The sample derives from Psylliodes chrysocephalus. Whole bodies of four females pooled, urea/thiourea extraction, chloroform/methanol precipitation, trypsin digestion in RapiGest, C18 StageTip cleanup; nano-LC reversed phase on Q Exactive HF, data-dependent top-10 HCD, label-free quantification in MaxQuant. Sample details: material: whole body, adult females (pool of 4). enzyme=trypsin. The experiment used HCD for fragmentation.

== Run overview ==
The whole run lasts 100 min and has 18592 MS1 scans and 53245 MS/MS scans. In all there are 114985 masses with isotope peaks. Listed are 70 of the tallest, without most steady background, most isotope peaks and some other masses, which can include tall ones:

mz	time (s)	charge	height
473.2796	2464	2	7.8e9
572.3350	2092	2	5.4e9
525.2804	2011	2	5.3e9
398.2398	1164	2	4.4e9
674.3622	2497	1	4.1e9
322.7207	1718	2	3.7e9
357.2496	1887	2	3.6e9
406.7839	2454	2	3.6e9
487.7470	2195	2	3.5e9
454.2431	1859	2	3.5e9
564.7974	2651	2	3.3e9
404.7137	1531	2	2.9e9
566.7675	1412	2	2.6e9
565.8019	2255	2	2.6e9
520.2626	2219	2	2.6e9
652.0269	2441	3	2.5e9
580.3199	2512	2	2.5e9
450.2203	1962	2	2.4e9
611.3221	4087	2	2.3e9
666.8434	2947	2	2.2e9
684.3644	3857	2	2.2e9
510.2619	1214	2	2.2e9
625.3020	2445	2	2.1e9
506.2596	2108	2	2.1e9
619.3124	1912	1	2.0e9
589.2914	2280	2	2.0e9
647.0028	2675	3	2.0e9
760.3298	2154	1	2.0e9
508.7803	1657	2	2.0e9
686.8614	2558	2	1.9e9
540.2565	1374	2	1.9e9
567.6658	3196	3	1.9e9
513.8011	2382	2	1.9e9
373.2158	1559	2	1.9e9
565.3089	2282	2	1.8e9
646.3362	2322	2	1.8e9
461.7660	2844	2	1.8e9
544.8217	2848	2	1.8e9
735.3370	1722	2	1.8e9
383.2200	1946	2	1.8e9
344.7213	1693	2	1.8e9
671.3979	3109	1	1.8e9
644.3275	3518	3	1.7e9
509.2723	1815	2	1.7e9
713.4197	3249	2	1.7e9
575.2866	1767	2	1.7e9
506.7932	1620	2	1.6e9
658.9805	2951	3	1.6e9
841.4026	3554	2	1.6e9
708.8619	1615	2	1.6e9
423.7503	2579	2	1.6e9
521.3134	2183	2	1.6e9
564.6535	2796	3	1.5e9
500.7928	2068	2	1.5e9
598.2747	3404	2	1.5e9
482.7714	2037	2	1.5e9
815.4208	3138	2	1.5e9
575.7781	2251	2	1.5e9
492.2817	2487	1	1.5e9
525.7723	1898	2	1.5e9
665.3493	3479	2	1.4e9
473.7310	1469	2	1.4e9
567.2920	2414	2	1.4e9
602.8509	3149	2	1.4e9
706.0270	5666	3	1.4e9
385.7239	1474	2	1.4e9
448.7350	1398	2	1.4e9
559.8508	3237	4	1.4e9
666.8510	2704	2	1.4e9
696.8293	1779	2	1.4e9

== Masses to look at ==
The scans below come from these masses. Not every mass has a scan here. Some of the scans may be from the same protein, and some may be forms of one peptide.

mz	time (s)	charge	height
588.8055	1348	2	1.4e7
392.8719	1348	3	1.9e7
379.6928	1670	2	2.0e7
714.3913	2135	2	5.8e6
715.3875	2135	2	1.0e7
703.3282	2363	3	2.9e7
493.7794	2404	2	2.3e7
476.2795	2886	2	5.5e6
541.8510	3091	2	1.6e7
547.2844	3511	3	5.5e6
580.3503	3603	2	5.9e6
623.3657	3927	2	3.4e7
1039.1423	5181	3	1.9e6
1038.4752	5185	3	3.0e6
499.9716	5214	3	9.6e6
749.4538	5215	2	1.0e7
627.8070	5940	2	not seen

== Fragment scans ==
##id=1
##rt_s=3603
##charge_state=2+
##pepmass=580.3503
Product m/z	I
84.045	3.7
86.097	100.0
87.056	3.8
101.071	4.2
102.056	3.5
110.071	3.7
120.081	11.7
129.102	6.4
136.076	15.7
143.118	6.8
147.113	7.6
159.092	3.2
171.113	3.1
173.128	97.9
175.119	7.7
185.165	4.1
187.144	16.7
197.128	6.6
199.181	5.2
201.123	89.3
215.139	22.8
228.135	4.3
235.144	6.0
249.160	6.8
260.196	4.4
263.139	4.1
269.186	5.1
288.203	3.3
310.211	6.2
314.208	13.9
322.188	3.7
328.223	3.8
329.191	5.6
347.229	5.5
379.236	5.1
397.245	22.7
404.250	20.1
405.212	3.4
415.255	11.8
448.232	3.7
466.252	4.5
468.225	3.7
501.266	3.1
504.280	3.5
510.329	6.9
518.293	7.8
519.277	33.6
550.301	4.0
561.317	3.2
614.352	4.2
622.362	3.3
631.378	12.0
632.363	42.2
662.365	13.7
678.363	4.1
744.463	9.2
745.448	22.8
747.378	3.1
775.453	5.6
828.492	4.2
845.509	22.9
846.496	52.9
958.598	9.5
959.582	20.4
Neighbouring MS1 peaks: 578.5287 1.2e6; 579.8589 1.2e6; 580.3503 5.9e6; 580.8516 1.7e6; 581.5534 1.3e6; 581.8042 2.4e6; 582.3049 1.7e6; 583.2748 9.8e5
Proposed sequence: SLITILN(+0.98)GSLK
Confidence: secure, 98%
Close rivals: n/a
From: Uncharacterized protein (PSYICH_LOCUS15704, A0A9P0DBL2)
Annotated peaks: 86.10 [imm. L/I], 173.13 [a2], 201.12 [b2], 846.50 [y8], 632.36 [y6], 519.28 [y5], 215.14 [int IT], 745.45 [y7], 397.25 [b4-H2O], 959.58 [y9], 404.25 [y4], 187.14 [int IT-CO], 314.21 [b3], 415.26 [b4], 147.11 [y1], 510.33 [b5-H2O], 197.13 [int IT-H2O], 129.10 [y1-H2O], 310.21 [int LIT-H2O], 347.23 [y3], 260.20 [y2], 614.35 [y6-H2O], 328.22 [int LIT], 501.27 [y5-H2O]

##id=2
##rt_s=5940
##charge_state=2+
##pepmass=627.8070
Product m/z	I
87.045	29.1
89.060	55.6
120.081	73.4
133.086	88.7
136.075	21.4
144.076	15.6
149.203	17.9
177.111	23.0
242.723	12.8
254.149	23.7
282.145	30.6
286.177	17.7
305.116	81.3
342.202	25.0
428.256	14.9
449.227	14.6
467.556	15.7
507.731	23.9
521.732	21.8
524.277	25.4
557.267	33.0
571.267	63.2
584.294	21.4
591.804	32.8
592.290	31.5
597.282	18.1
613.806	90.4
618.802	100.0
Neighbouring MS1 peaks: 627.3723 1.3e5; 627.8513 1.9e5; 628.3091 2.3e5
Proposed sequence: unidentified

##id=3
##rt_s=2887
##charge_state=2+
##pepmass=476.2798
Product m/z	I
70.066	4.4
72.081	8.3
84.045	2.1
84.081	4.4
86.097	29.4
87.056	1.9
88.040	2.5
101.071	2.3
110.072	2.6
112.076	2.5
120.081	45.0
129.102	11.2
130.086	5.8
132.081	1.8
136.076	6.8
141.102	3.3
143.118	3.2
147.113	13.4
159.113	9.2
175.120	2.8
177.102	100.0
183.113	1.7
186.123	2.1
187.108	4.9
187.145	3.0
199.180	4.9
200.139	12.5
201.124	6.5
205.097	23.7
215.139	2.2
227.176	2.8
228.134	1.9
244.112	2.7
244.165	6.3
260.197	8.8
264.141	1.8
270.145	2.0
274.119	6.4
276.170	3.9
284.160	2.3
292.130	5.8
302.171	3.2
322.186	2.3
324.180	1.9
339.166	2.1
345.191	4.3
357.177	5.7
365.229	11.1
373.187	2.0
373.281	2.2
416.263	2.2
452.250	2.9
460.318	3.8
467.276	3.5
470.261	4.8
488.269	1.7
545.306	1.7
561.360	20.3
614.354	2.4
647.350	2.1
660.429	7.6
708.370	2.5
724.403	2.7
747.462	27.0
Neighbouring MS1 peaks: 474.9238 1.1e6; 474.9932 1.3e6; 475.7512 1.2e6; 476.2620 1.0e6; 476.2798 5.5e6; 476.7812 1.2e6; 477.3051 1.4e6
Proposed sequence: GFSVTSILK
Confidence: secure, 99%
Close rivals: n/a
From: Uncharacterized protein (PSYICH_LOCUS15704, A0A9P0DBL2)
Annotated peaks: 177.10 [a2], 120.08 [imm. F], 86.10 [imm. L/I], 747.46 [y7], 205.10 [b2], 561.36 [y5], 147.11 [y1], 129.10 [y1-H2O], 365.23 [y7-H2O++], 159.11 [int SV-CO], 260.20 [y2], 72.08 [imm. V], 660.43 [y6], 201.12 [int VT], 274.12 [b3-H2O], 292.13 [b3], 130.09 [y1-NH3], 187.11 [int SV], 199.18 [int IL-CO], 84.08 [imm. K-NH3], 460.32 [y4], 467.28 [p-H2O++], 302.17 [int TSI], 227.18 [int IL], 284.16 [int TSI-H2O], 373.28 [y3], 373.19 [b4-H2O], 183.11 [int VT-H2O]

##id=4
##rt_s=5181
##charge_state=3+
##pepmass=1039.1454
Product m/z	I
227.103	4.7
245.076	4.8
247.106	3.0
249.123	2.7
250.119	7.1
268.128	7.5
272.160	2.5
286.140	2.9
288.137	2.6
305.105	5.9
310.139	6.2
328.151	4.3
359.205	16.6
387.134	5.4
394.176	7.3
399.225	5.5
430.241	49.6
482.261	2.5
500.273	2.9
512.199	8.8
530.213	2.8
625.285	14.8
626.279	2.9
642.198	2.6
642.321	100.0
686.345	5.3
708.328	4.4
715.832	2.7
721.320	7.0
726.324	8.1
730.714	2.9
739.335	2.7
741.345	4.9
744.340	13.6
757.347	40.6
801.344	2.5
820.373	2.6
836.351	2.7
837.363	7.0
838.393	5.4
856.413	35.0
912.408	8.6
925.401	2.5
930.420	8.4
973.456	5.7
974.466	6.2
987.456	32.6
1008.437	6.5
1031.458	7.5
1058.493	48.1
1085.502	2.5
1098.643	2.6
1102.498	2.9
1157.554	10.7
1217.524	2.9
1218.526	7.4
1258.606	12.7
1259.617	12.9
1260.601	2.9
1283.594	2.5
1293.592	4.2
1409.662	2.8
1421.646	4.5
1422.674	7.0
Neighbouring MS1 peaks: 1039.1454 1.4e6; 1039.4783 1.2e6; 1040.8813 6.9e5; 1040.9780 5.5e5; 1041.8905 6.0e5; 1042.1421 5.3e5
Proposed sequence: DEPSTLTWTADPETFYTVAMVDPDAPSR selected as M+3
Confidence: secure, 99%
Close rivals: n/a
From: Uncharacterized protein (PSYICH_LOCUS4481, A0A9P0G5Z2)
Annotated peaks: 642.32 [y6], 430.24 [y4], 1058.49 [y10], 757.35 [y7], 856.41 [y8], 987.46 [y9], 359.21 [y3], 625.29 [b6-H2O], 744.34 [b7], 1259.62 [y12 iso1], 1258.61 [y12], 1157.55 [y11], 512.20 [b5-H2O], 912.41 [b8-H2O], 930.42 [b8], 726.32 [b7-H2O], 1031.46 [b9], 268.13 [int PST-H2O], 1218.53 [b11 iso1], 310.14 [int PET-H2O], 399.23 [int PSTL], 686.35 [int PSTLTW], 245.08 [b2], 227.10 [int EP], 328.15 [int PET], 286.14 [int PST], 1217.52 [b11], 500.27 [int PSTLT], 1102.50 [b10], 530.21 [b5], 739.34 [y7-H2O], 249.12 [int TF], 1283.59 [y23-NH3++], 272.16 [int TVA]

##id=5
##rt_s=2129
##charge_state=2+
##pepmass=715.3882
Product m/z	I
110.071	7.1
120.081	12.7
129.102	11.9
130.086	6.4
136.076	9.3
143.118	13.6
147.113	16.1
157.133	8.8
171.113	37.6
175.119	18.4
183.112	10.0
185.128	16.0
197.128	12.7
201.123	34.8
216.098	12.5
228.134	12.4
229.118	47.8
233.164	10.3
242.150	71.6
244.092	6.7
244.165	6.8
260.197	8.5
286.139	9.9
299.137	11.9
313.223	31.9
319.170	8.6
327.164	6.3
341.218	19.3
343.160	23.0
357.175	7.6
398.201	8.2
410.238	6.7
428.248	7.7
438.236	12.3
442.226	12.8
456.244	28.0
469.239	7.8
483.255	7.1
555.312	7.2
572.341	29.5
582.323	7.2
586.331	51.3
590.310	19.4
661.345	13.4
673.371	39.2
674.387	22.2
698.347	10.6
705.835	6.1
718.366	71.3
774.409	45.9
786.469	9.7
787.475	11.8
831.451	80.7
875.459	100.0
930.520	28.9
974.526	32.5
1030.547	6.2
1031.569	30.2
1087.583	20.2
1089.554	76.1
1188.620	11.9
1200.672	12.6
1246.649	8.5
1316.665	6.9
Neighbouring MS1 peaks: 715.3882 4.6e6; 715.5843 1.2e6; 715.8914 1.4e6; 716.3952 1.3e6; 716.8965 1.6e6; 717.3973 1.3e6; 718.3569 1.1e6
Proposed sequence: VELGN(+0.98)ELTPTQVK selected as M+1
Confidence: uncertain, 60%
Close rivals: n/a
From: Uncharacterized protein (PSYICH_LOCUS4481, A0A9P0G5Z2), if the peptide is right
Annotated peaks: 229.12 [b2], 201.12 [a2], 572.34 [y5], 1087.58 [y10], 147.11 [y1], 129.10 [y1-H2O], 787.48 [y7 iso1], 786.47 [y7], 555.31 [y5-NH3], 130.09 [y1-NH3], 1030.55 [y9]

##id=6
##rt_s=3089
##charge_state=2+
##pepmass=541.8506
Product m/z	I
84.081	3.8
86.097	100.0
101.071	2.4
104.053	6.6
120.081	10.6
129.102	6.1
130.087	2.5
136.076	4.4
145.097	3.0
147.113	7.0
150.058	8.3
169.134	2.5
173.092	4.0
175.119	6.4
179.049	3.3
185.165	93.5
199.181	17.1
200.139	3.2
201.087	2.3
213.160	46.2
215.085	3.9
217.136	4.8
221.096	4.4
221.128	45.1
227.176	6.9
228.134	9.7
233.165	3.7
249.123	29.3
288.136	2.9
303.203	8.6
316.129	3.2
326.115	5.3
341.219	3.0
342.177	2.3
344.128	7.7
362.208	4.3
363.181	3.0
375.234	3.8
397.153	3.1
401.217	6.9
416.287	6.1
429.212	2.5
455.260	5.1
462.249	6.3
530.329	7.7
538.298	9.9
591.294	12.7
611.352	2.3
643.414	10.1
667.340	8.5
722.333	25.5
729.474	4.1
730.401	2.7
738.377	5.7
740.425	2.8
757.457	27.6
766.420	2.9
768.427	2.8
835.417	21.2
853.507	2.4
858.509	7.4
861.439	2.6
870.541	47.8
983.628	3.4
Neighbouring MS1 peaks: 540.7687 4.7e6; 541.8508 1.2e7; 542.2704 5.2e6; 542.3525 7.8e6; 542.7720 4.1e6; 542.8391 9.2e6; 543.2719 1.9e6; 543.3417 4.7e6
Proposed sequence: VIINLNIGVK
Confidence: secure, 99%
Close rivals: n/a
From: Uncharacterized protein (PSYICH_LOCUS15704, A0A9P0DBL2)
Annotated peaks: 86.10 [imm. L/I], 185.17 [a2], 870.54 [y8], 213.16 [b2], 757.46 [y7], 199.18 [int II-CO], 643.41 [y6], 228.13 [int IN], 303.20 [y3], 530.33 [y5], 147.11 [y1], 227.18 [int II], 416.29 [y4], 129.10 [y1-H2O], 455.26 [int INLN], 84.08 [imm. K-NH3], 983.63 [y9], 200.14 [int IN-CO], 341.22 [int IIN], 740.43 [y7-NH3], 130.09 [y1-NH3], 853.51 [y8-NH3], 342.18 [int NLN]
Apparently also in the isolation window: TFIMEVMGR, charge 2, m/z 542.27; its peaks: 175.12 [y1], 249.12 [b2], 362.21 [b3], 363.18 [y3], 462.25 [y4], 591.29 [y5], 722.33 [y6], 835.42 [y7]

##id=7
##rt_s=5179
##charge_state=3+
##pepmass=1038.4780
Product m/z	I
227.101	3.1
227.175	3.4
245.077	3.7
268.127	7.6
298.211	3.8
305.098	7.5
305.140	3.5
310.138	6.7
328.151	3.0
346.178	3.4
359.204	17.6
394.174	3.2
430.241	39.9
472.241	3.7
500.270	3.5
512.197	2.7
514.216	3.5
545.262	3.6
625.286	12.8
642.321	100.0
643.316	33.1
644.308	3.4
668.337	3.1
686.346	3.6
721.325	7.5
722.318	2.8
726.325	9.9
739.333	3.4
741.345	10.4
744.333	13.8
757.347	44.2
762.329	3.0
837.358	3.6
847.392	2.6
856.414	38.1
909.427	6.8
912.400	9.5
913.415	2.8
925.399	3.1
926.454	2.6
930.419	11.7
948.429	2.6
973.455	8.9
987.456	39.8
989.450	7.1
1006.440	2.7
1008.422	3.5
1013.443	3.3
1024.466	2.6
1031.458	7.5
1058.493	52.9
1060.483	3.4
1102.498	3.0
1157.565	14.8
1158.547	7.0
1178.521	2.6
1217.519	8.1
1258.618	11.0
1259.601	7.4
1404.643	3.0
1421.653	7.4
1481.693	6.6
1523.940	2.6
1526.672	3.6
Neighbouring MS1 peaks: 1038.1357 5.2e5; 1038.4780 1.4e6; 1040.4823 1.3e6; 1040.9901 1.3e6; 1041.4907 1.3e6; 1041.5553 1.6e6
Proposed sequence: DEPSTLTWTADPETFYTVAMVDPDAPSR selected as M+1
Confidence: secure, 99%
Close rivals: n/a
From: Uncharacterized protein (PSYICH_LOCUS4481, A0A9P0G5Z2)
Annotated peaks: 642.32 [y6], 1058.49 [y10], 757.35 [y7], 430.24 [y4], 987.46 [y9], 856.41 [y8], 359.20 [y3], 1157.57 [y11], 744.33 [b7], 625.29 [b6-H2O], 930.42 [b8], 1258.62 [y12], 726.33 [b7-H2O], 912.40 [b8-H2O], 1217.52 [b11], 1031.46 [b9], 1421.65 [y13], 310.14 [int PET-H2O], 245.08 [b2], 686.35 [int PSTLTW], 545.26 [y5], 1526.67 [b14-H2O], 500.27 [int PSTLT], 739.33 [y7-H2O], 1013.44 [b9-H2O], 227.10 [int EP], 1102.50 [b10], 328.15 [int PET], 1404.64 [y13-NH3], 512.20 [b5-H2O], 948.43 [y17++]

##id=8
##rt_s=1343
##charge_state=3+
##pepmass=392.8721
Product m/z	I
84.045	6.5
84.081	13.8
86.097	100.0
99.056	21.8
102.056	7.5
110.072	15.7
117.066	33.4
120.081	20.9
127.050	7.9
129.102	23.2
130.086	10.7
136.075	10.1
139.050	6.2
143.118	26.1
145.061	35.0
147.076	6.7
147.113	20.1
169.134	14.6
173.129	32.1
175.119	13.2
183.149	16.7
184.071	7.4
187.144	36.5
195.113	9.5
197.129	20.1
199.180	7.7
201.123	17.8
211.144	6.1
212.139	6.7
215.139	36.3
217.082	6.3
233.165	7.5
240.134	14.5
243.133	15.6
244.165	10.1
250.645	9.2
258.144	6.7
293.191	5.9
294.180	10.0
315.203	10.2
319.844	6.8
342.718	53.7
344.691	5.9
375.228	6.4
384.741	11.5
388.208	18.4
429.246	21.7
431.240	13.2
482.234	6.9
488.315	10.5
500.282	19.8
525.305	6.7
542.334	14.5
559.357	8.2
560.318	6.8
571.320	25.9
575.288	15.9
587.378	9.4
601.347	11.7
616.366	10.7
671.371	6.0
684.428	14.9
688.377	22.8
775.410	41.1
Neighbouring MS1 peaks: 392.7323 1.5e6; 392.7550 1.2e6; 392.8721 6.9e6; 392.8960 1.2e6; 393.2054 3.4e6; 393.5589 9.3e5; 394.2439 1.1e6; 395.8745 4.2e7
Proposed sequence: GSGSISSGFHLK
Confidence: probable, 90%
Close rivals: n/a
From: Uncharacterized protein (PSYICH_LOCUS15704, A0A9P0DBL2)
Annotated peaks: 86.10 [imm. L/I], 775.41 [y7], 145.06 [b2], 117.07 [a2], 129.10 [y1-H2O], 688.38 [y6], 120.08 [imm. F], 147.11 [y1], 388.21 [y7++], 110.07 [imm. H], 240.13 [int GSI-H2O], 84.08 [imm. K-NH3], 601.35 [y5], 130.09 [y1-NH3], 127.05 [b2-H2O], 184.07 [b3-H2O], 258.14 [int GSI], 344.69 [y6++]

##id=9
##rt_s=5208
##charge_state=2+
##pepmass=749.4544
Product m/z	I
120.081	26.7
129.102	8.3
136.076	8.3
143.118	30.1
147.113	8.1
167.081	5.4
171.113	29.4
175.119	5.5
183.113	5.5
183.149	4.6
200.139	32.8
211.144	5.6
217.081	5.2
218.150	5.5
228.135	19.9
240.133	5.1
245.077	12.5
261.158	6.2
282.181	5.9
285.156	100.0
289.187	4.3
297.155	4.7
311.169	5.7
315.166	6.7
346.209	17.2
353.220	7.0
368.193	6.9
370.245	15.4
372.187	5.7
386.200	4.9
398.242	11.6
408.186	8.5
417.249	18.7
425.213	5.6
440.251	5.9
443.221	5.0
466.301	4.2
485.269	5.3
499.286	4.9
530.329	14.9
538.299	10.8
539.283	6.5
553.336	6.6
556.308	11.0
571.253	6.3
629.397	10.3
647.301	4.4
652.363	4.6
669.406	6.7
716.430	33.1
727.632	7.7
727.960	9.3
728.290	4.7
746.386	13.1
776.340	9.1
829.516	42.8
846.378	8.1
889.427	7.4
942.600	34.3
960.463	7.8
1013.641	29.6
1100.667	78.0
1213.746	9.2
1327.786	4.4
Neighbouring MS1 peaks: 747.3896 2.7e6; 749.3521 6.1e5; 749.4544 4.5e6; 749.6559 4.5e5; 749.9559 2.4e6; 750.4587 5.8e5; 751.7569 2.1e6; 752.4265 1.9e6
Proposed sequence: GINISAIISVLAGAAK
Confidence: secure, 99%
Close rivals: n/a
From: Uncharacterized protein (PSYICH_LOCUS15704, A0A9P0DBL2)
Annotated peaks: 285.16 [b3], 1100.67 [y12], 829.52 [y9], 942.60 [y10], 716.43 [y8], 200.14 [y2-H2O], 143.12 [a2], 1013.64 [y11], 171.11 [b2], 228.14 [int IN], 417.25 [y5], 346.21 [y4], 370.25 [a4], 530.33 [y6], 398.24 [b4], 556.31 [b6], 538.30 [b6-H2O], 629.40 [y7], 1213.75 [y13], 129.10 [y1-H2O], 147.11 [y1], 315.17 [int NIS], 539.28 [b6-NH3], 218.15 [y2], 485.27 [b5], 386.20 [int NISA], 297.16 [int NIS-H2O], 652.36 [b7-NH3], 1327.79 [y14], 289.19 [y3]

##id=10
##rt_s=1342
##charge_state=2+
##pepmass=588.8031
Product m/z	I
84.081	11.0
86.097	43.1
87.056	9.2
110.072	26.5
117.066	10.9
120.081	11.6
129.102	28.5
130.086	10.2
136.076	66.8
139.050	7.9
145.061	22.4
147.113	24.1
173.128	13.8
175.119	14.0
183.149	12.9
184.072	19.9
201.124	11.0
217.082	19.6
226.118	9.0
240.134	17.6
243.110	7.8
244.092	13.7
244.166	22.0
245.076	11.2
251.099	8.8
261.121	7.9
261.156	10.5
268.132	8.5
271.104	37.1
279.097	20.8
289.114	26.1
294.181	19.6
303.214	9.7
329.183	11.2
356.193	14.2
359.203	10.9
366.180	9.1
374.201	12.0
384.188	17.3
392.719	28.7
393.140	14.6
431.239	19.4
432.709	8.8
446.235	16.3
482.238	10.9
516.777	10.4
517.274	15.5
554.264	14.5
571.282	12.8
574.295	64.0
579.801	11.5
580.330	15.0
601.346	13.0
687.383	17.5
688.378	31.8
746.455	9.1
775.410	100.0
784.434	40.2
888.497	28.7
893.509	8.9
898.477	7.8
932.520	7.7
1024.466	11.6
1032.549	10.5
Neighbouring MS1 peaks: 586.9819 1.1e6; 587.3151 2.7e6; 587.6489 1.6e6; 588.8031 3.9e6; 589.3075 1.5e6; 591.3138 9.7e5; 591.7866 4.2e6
The same neutral mass as scan 8, at another charge and at about the same time. Shared peaks include scan 8's b2, y1, y5, y6 and y7.
Proposed sequence: GSGSISSGFHLK
Confidence: secure, 99%
Close rivals: n/a
From: Uncharacterized protein (PSYICH_LOCUS15704, A0A9P0DBL2)
Annotated peaks: 775.41 [y7], 86.10 [imm. L/I], 271.10 [b4-H2O], 688.38 [y6], 888.50 [y8], 129.10 [y1-H2O], 110.07 [imm. H], 289.11 [b4], 147.11 [y1], 145.06 [b2], 184.07 [b3-H2O], 384.19 [b5-H2O], 601.35 [y5], 120.08 [imm. F], 579.80 [p-H2O++], 84.08 [imm. K-NH3], 117.07 [a2], 1032.55 [y10], 516.78 [y10++], 130.09 [y1-NH3], 261.12 [a4]

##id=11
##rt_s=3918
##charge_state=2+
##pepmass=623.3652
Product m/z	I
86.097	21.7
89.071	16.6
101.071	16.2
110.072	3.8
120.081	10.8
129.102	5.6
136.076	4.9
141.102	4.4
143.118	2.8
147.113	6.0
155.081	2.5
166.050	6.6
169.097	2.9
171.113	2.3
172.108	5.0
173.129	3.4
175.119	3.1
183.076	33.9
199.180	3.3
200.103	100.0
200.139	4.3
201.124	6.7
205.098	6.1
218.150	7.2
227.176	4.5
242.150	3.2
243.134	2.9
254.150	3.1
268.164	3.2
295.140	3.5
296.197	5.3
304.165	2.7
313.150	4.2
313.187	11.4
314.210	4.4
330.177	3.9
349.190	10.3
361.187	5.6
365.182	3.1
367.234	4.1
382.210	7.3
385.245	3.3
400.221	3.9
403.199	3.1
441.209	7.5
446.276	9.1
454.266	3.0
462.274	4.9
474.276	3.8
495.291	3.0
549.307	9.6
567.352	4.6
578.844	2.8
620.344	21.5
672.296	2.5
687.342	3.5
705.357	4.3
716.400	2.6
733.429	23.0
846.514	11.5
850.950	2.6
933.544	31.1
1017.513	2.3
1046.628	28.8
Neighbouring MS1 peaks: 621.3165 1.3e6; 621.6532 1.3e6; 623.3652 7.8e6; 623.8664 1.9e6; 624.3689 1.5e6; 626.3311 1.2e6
Proposed sequence: AQLSLIASLMAK
Confidence: secure, 99%
Close rivals: n/a
From: Uncharacterized protein (PSYICH_LOCUS15704, A0A9P0DBL2)
Annotated peaks: 200.10 [b2], 183.08 [b2-NH3], 933.54 [y9], 1046.63 [y10], 733.43 [y7], 86.10 [imm. L/I], 620.34 [y6], 101.07 [imm. Q], 846.51 [y8], 313.19 [b3], 349.19 [y3], 549.31 [y5], 382.21 [b4-H2O], 218.15 [y2], 201.12 [y2-NH3], 147.11 [y1], 129.10 [y1-H2O], 296.20 [int LSL-H2O], 172.11 [a2], 462.27 [y4], 227.18 [int LI], 314.21 [int LSL], 200.14 [y2-H2O], 400.22 [b4], 199.18 [int LI-CO], 385.25 [int SLIA], 242.15 [int QL], 403.20 [int ASLM], 495.29 [b5-H2O], 578.84 [y11-H2O++], 716.40 [y7-NH3]

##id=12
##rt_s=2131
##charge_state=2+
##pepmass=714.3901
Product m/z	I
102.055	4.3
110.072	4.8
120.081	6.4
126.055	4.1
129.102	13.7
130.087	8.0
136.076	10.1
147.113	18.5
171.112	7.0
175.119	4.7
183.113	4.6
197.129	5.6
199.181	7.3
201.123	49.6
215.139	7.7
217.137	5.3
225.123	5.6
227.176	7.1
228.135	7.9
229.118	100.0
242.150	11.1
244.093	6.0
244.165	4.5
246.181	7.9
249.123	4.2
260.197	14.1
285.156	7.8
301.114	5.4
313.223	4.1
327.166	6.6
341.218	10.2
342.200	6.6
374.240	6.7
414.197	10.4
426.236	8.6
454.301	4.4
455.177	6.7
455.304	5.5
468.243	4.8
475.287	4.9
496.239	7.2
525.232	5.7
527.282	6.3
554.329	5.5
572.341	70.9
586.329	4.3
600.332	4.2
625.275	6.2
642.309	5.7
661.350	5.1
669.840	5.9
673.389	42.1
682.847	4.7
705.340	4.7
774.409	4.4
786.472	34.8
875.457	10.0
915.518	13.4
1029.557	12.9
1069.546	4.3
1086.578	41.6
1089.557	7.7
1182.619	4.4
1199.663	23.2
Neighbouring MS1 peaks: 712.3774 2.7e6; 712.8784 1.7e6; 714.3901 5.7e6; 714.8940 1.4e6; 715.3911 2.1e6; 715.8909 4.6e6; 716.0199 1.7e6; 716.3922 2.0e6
Proposed sequence: VELGNELTPTQVK
Confidence: secure, 99%
Close rivals: n/a
From: Uncharacterized protein (PSYICH_LOCUS4481, A0A9P0G5Z2)
Annotated peaks: 229.12 [b2], 572.34 [y5], 201.12 [a2], 673.39 [y6], 1086.58 [y10], 786.47 [y7], 1199.66 [y11], 147.11 [y1], 129.10 [y1-H2O], 915.52 [y8], 1029.56 [y9], 414.20 [int ELGN], 426.24 [int PTQV], 130.09 [y1-NH3], 228.14 [int QV], 246.18 [y2], 285.16 [int LGN], 215.14 [int LT], 496.24 [b5-NH3], 171.11 [int LG], 374.24 [y3], 327.17 [int PTQ], 342.20 [b3], 244.09 [int NE], 642.31 [b6], 197.13 [int LT-H2O], 554.33 [y5-H2O], 301.11 [int GNE], 475.29 [y4], 102.06 [imm. E], 1069.55 [y10-NH3], 600.33 [y11++]

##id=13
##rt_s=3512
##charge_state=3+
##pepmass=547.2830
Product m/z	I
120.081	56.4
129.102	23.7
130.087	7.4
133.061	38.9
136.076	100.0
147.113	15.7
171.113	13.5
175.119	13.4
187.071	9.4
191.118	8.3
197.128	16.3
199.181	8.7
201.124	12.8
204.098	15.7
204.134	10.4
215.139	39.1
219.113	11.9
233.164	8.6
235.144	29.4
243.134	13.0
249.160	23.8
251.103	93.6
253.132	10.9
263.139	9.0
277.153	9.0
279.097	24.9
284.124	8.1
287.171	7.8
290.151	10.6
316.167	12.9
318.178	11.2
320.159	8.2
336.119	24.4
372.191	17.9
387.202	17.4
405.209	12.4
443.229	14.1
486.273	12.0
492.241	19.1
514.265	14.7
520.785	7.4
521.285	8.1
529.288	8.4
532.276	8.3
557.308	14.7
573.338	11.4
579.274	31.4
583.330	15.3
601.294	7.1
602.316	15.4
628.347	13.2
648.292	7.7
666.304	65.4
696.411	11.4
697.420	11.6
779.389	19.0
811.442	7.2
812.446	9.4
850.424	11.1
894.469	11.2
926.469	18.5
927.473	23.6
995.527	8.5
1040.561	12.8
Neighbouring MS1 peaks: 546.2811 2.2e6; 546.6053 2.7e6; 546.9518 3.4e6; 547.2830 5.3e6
Proposed sequence: EIFAAVSAALSSSSNGK selected as M+1
Confidence: secure, 99%
Close rivals: n/a
From: Uncharacterized protein (PSYICH_LOCUS15704, A0A9P0DBL2)
Annotated peaks: 666.30 [y7], 120.08 [imm. F], 215.14 [a2], 579.27 [y6], 129.10 [y1-H2O], 492.24 [y5], 779.39 [y8], 372.19 [b3-H2O], 387.20 [y4-H2O], 147.11 [y1], 514.27 [b5-H2O], 443.23 [b4-H2O], 243.13 [b2], 405.21 [y4], 318.18 [y3], 850.42 [y9], 290.15 [int FAA], 204.13 [y2], 532.28 [b5], 648.29 [y7-H2O], 130.09 [y1-NH3]

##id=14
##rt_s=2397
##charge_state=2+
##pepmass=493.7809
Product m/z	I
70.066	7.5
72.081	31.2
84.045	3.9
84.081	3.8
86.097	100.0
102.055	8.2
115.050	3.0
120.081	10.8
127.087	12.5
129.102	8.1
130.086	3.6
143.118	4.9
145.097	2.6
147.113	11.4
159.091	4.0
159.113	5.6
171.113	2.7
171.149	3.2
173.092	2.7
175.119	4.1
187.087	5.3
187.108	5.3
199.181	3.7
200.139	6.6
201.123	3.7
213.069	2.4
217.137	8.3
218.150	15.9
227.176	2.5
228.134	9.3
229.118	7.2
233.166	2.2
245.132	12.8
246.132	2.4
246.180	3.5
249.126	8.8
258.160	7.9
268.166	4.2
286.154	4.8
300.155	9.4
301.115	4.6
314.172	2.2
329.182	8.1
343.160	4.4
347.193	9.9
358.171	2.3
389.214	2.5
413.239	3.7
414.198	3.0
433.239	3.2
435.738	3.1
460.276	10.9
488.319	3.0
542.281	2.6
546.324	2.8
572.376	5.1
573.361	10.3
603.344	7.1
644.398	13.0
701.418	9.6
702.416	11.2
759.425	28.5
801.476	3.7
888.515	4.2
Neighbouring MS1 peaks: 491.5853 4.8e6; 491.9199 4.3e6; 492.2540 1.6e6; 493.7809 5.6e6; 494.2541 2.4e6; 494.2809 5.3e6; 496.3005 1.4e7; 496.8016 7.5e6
Proposed sequence: GGIDALIEAK
Confidence: secure, 99%
Close rivals: n/a
From: Uncharacterized protein (PSYICH_LOCUS15704, A0A9P0DBL2)
Annotated peaks: 86.10 [imm. L/I], 759.43 [y7], 218.15 [y2], 644.40 [y6], 147.11 [y1], 460.28 [y4], 573.36 [y5], 347.19 [y3], 300.16 [int IDA], 228.13 [b3], 102.06 [imm. E], 129.10 [y1-H2O], 329.18 [y3-H2O], 229.12 [int ID], 200.14 [a3], 143.12 [int GI-CO], 343.16 [b4], 84.05 [imm. E-H2O], 84.08 [imm. K-NH3], 201.12 [y2-NH3], 413.24 [int IDAL], 199.18 [int LI-CO], 130.09 [y1-NH3], 414.20 [b5], 115.05 [b2], 171.11 [int GI], 227.18 [int LI], 314.17 [int IEA]

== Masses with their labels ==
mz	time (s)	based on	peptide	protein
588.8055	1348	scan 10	GSGSISSGFHLK	Uncharacterized protein (A0A9P0DBL2)
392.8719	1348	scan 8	GSGSISSGFHLK	Uncharacterized protein (A0A9P0DBL2)
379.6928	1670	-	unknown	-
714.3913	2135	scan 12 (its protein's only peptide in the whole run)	VELGNELTPTQVK	Uncharacterized protein (A0A9P0G5Z2) (rests on one peptide)
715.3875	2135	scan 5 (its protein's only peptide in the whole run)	VELGN(+0.98)ELTPTQVK selected as M+1 (uncertain)	Uncharacterized protein (A0A9P0G5Z2), if the peptide is right (rests on one peptide)
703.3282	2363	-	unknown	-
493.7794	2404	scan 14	GGIDALIEAK	Uncharacterized protein (A0A9P0DBL2)
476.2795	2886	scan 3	GFSVTSILK	Uncharacterized protein (A0A9P0DBL2)
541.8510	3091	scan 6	VIINLNIGVK	Uncharacterized protein (A0A9P0DBL2)
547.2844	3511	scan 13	EIFAAVSAALSSSSNGK selected as M+1	Uncharacterized protein (A0A9P0DBL2)
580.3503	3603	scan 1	SLITILN(+0.98)GSLK	Uncharacterized protein (A0A9P0DBL2)
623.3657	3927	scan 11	AQLSLIASLMAK	Uncharacterized protein (A0A9P0DBL2)
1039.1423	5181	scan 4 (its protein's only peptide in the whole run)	DEPSTLTWTADPETFYTVAMVDPDAPSR selected as M+3	Uncharacterized protein (A0A9P0G5Z2) (rests on one peptide)
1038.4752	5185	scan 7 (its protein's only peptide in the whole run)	DEPSTLTWTADPETFYTVAMVDPDAPSR selected as M+1	Uncharacterized protein (A0A9P0G5Z2) (rests on one peptide)
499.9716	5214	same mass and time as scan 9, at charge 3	GINISAIISVLAGAAK	Uncharacterized protein (A0A9P0DBL2)
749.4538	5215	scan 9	GINISAIISVLAGAAK	Uncharacterized protein (A0A9P0DBL2)
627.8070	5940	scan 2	unknown	-

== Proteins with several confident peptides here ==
- Scans 1, 3, 6, 8, 9, 10, 11, 13 and 14: 8 peptides of Uncharacterized protein (PSYICH_LOCUS15704, A0A9P0DBL2). These scans cover residues 152-161, 170-181, 207-217, 253-262, 404-419, 484-492, 512-528 and 1026-1037 of its 1068 residues.
- Scans 4, 7 and 12: 2 peptides of Uncharacterized protein (PSYICH_LOCUS4481, A0A9P0G5Z2). These scans cover residues 55-95 of its 199 residues. Scan 5 may belong here too.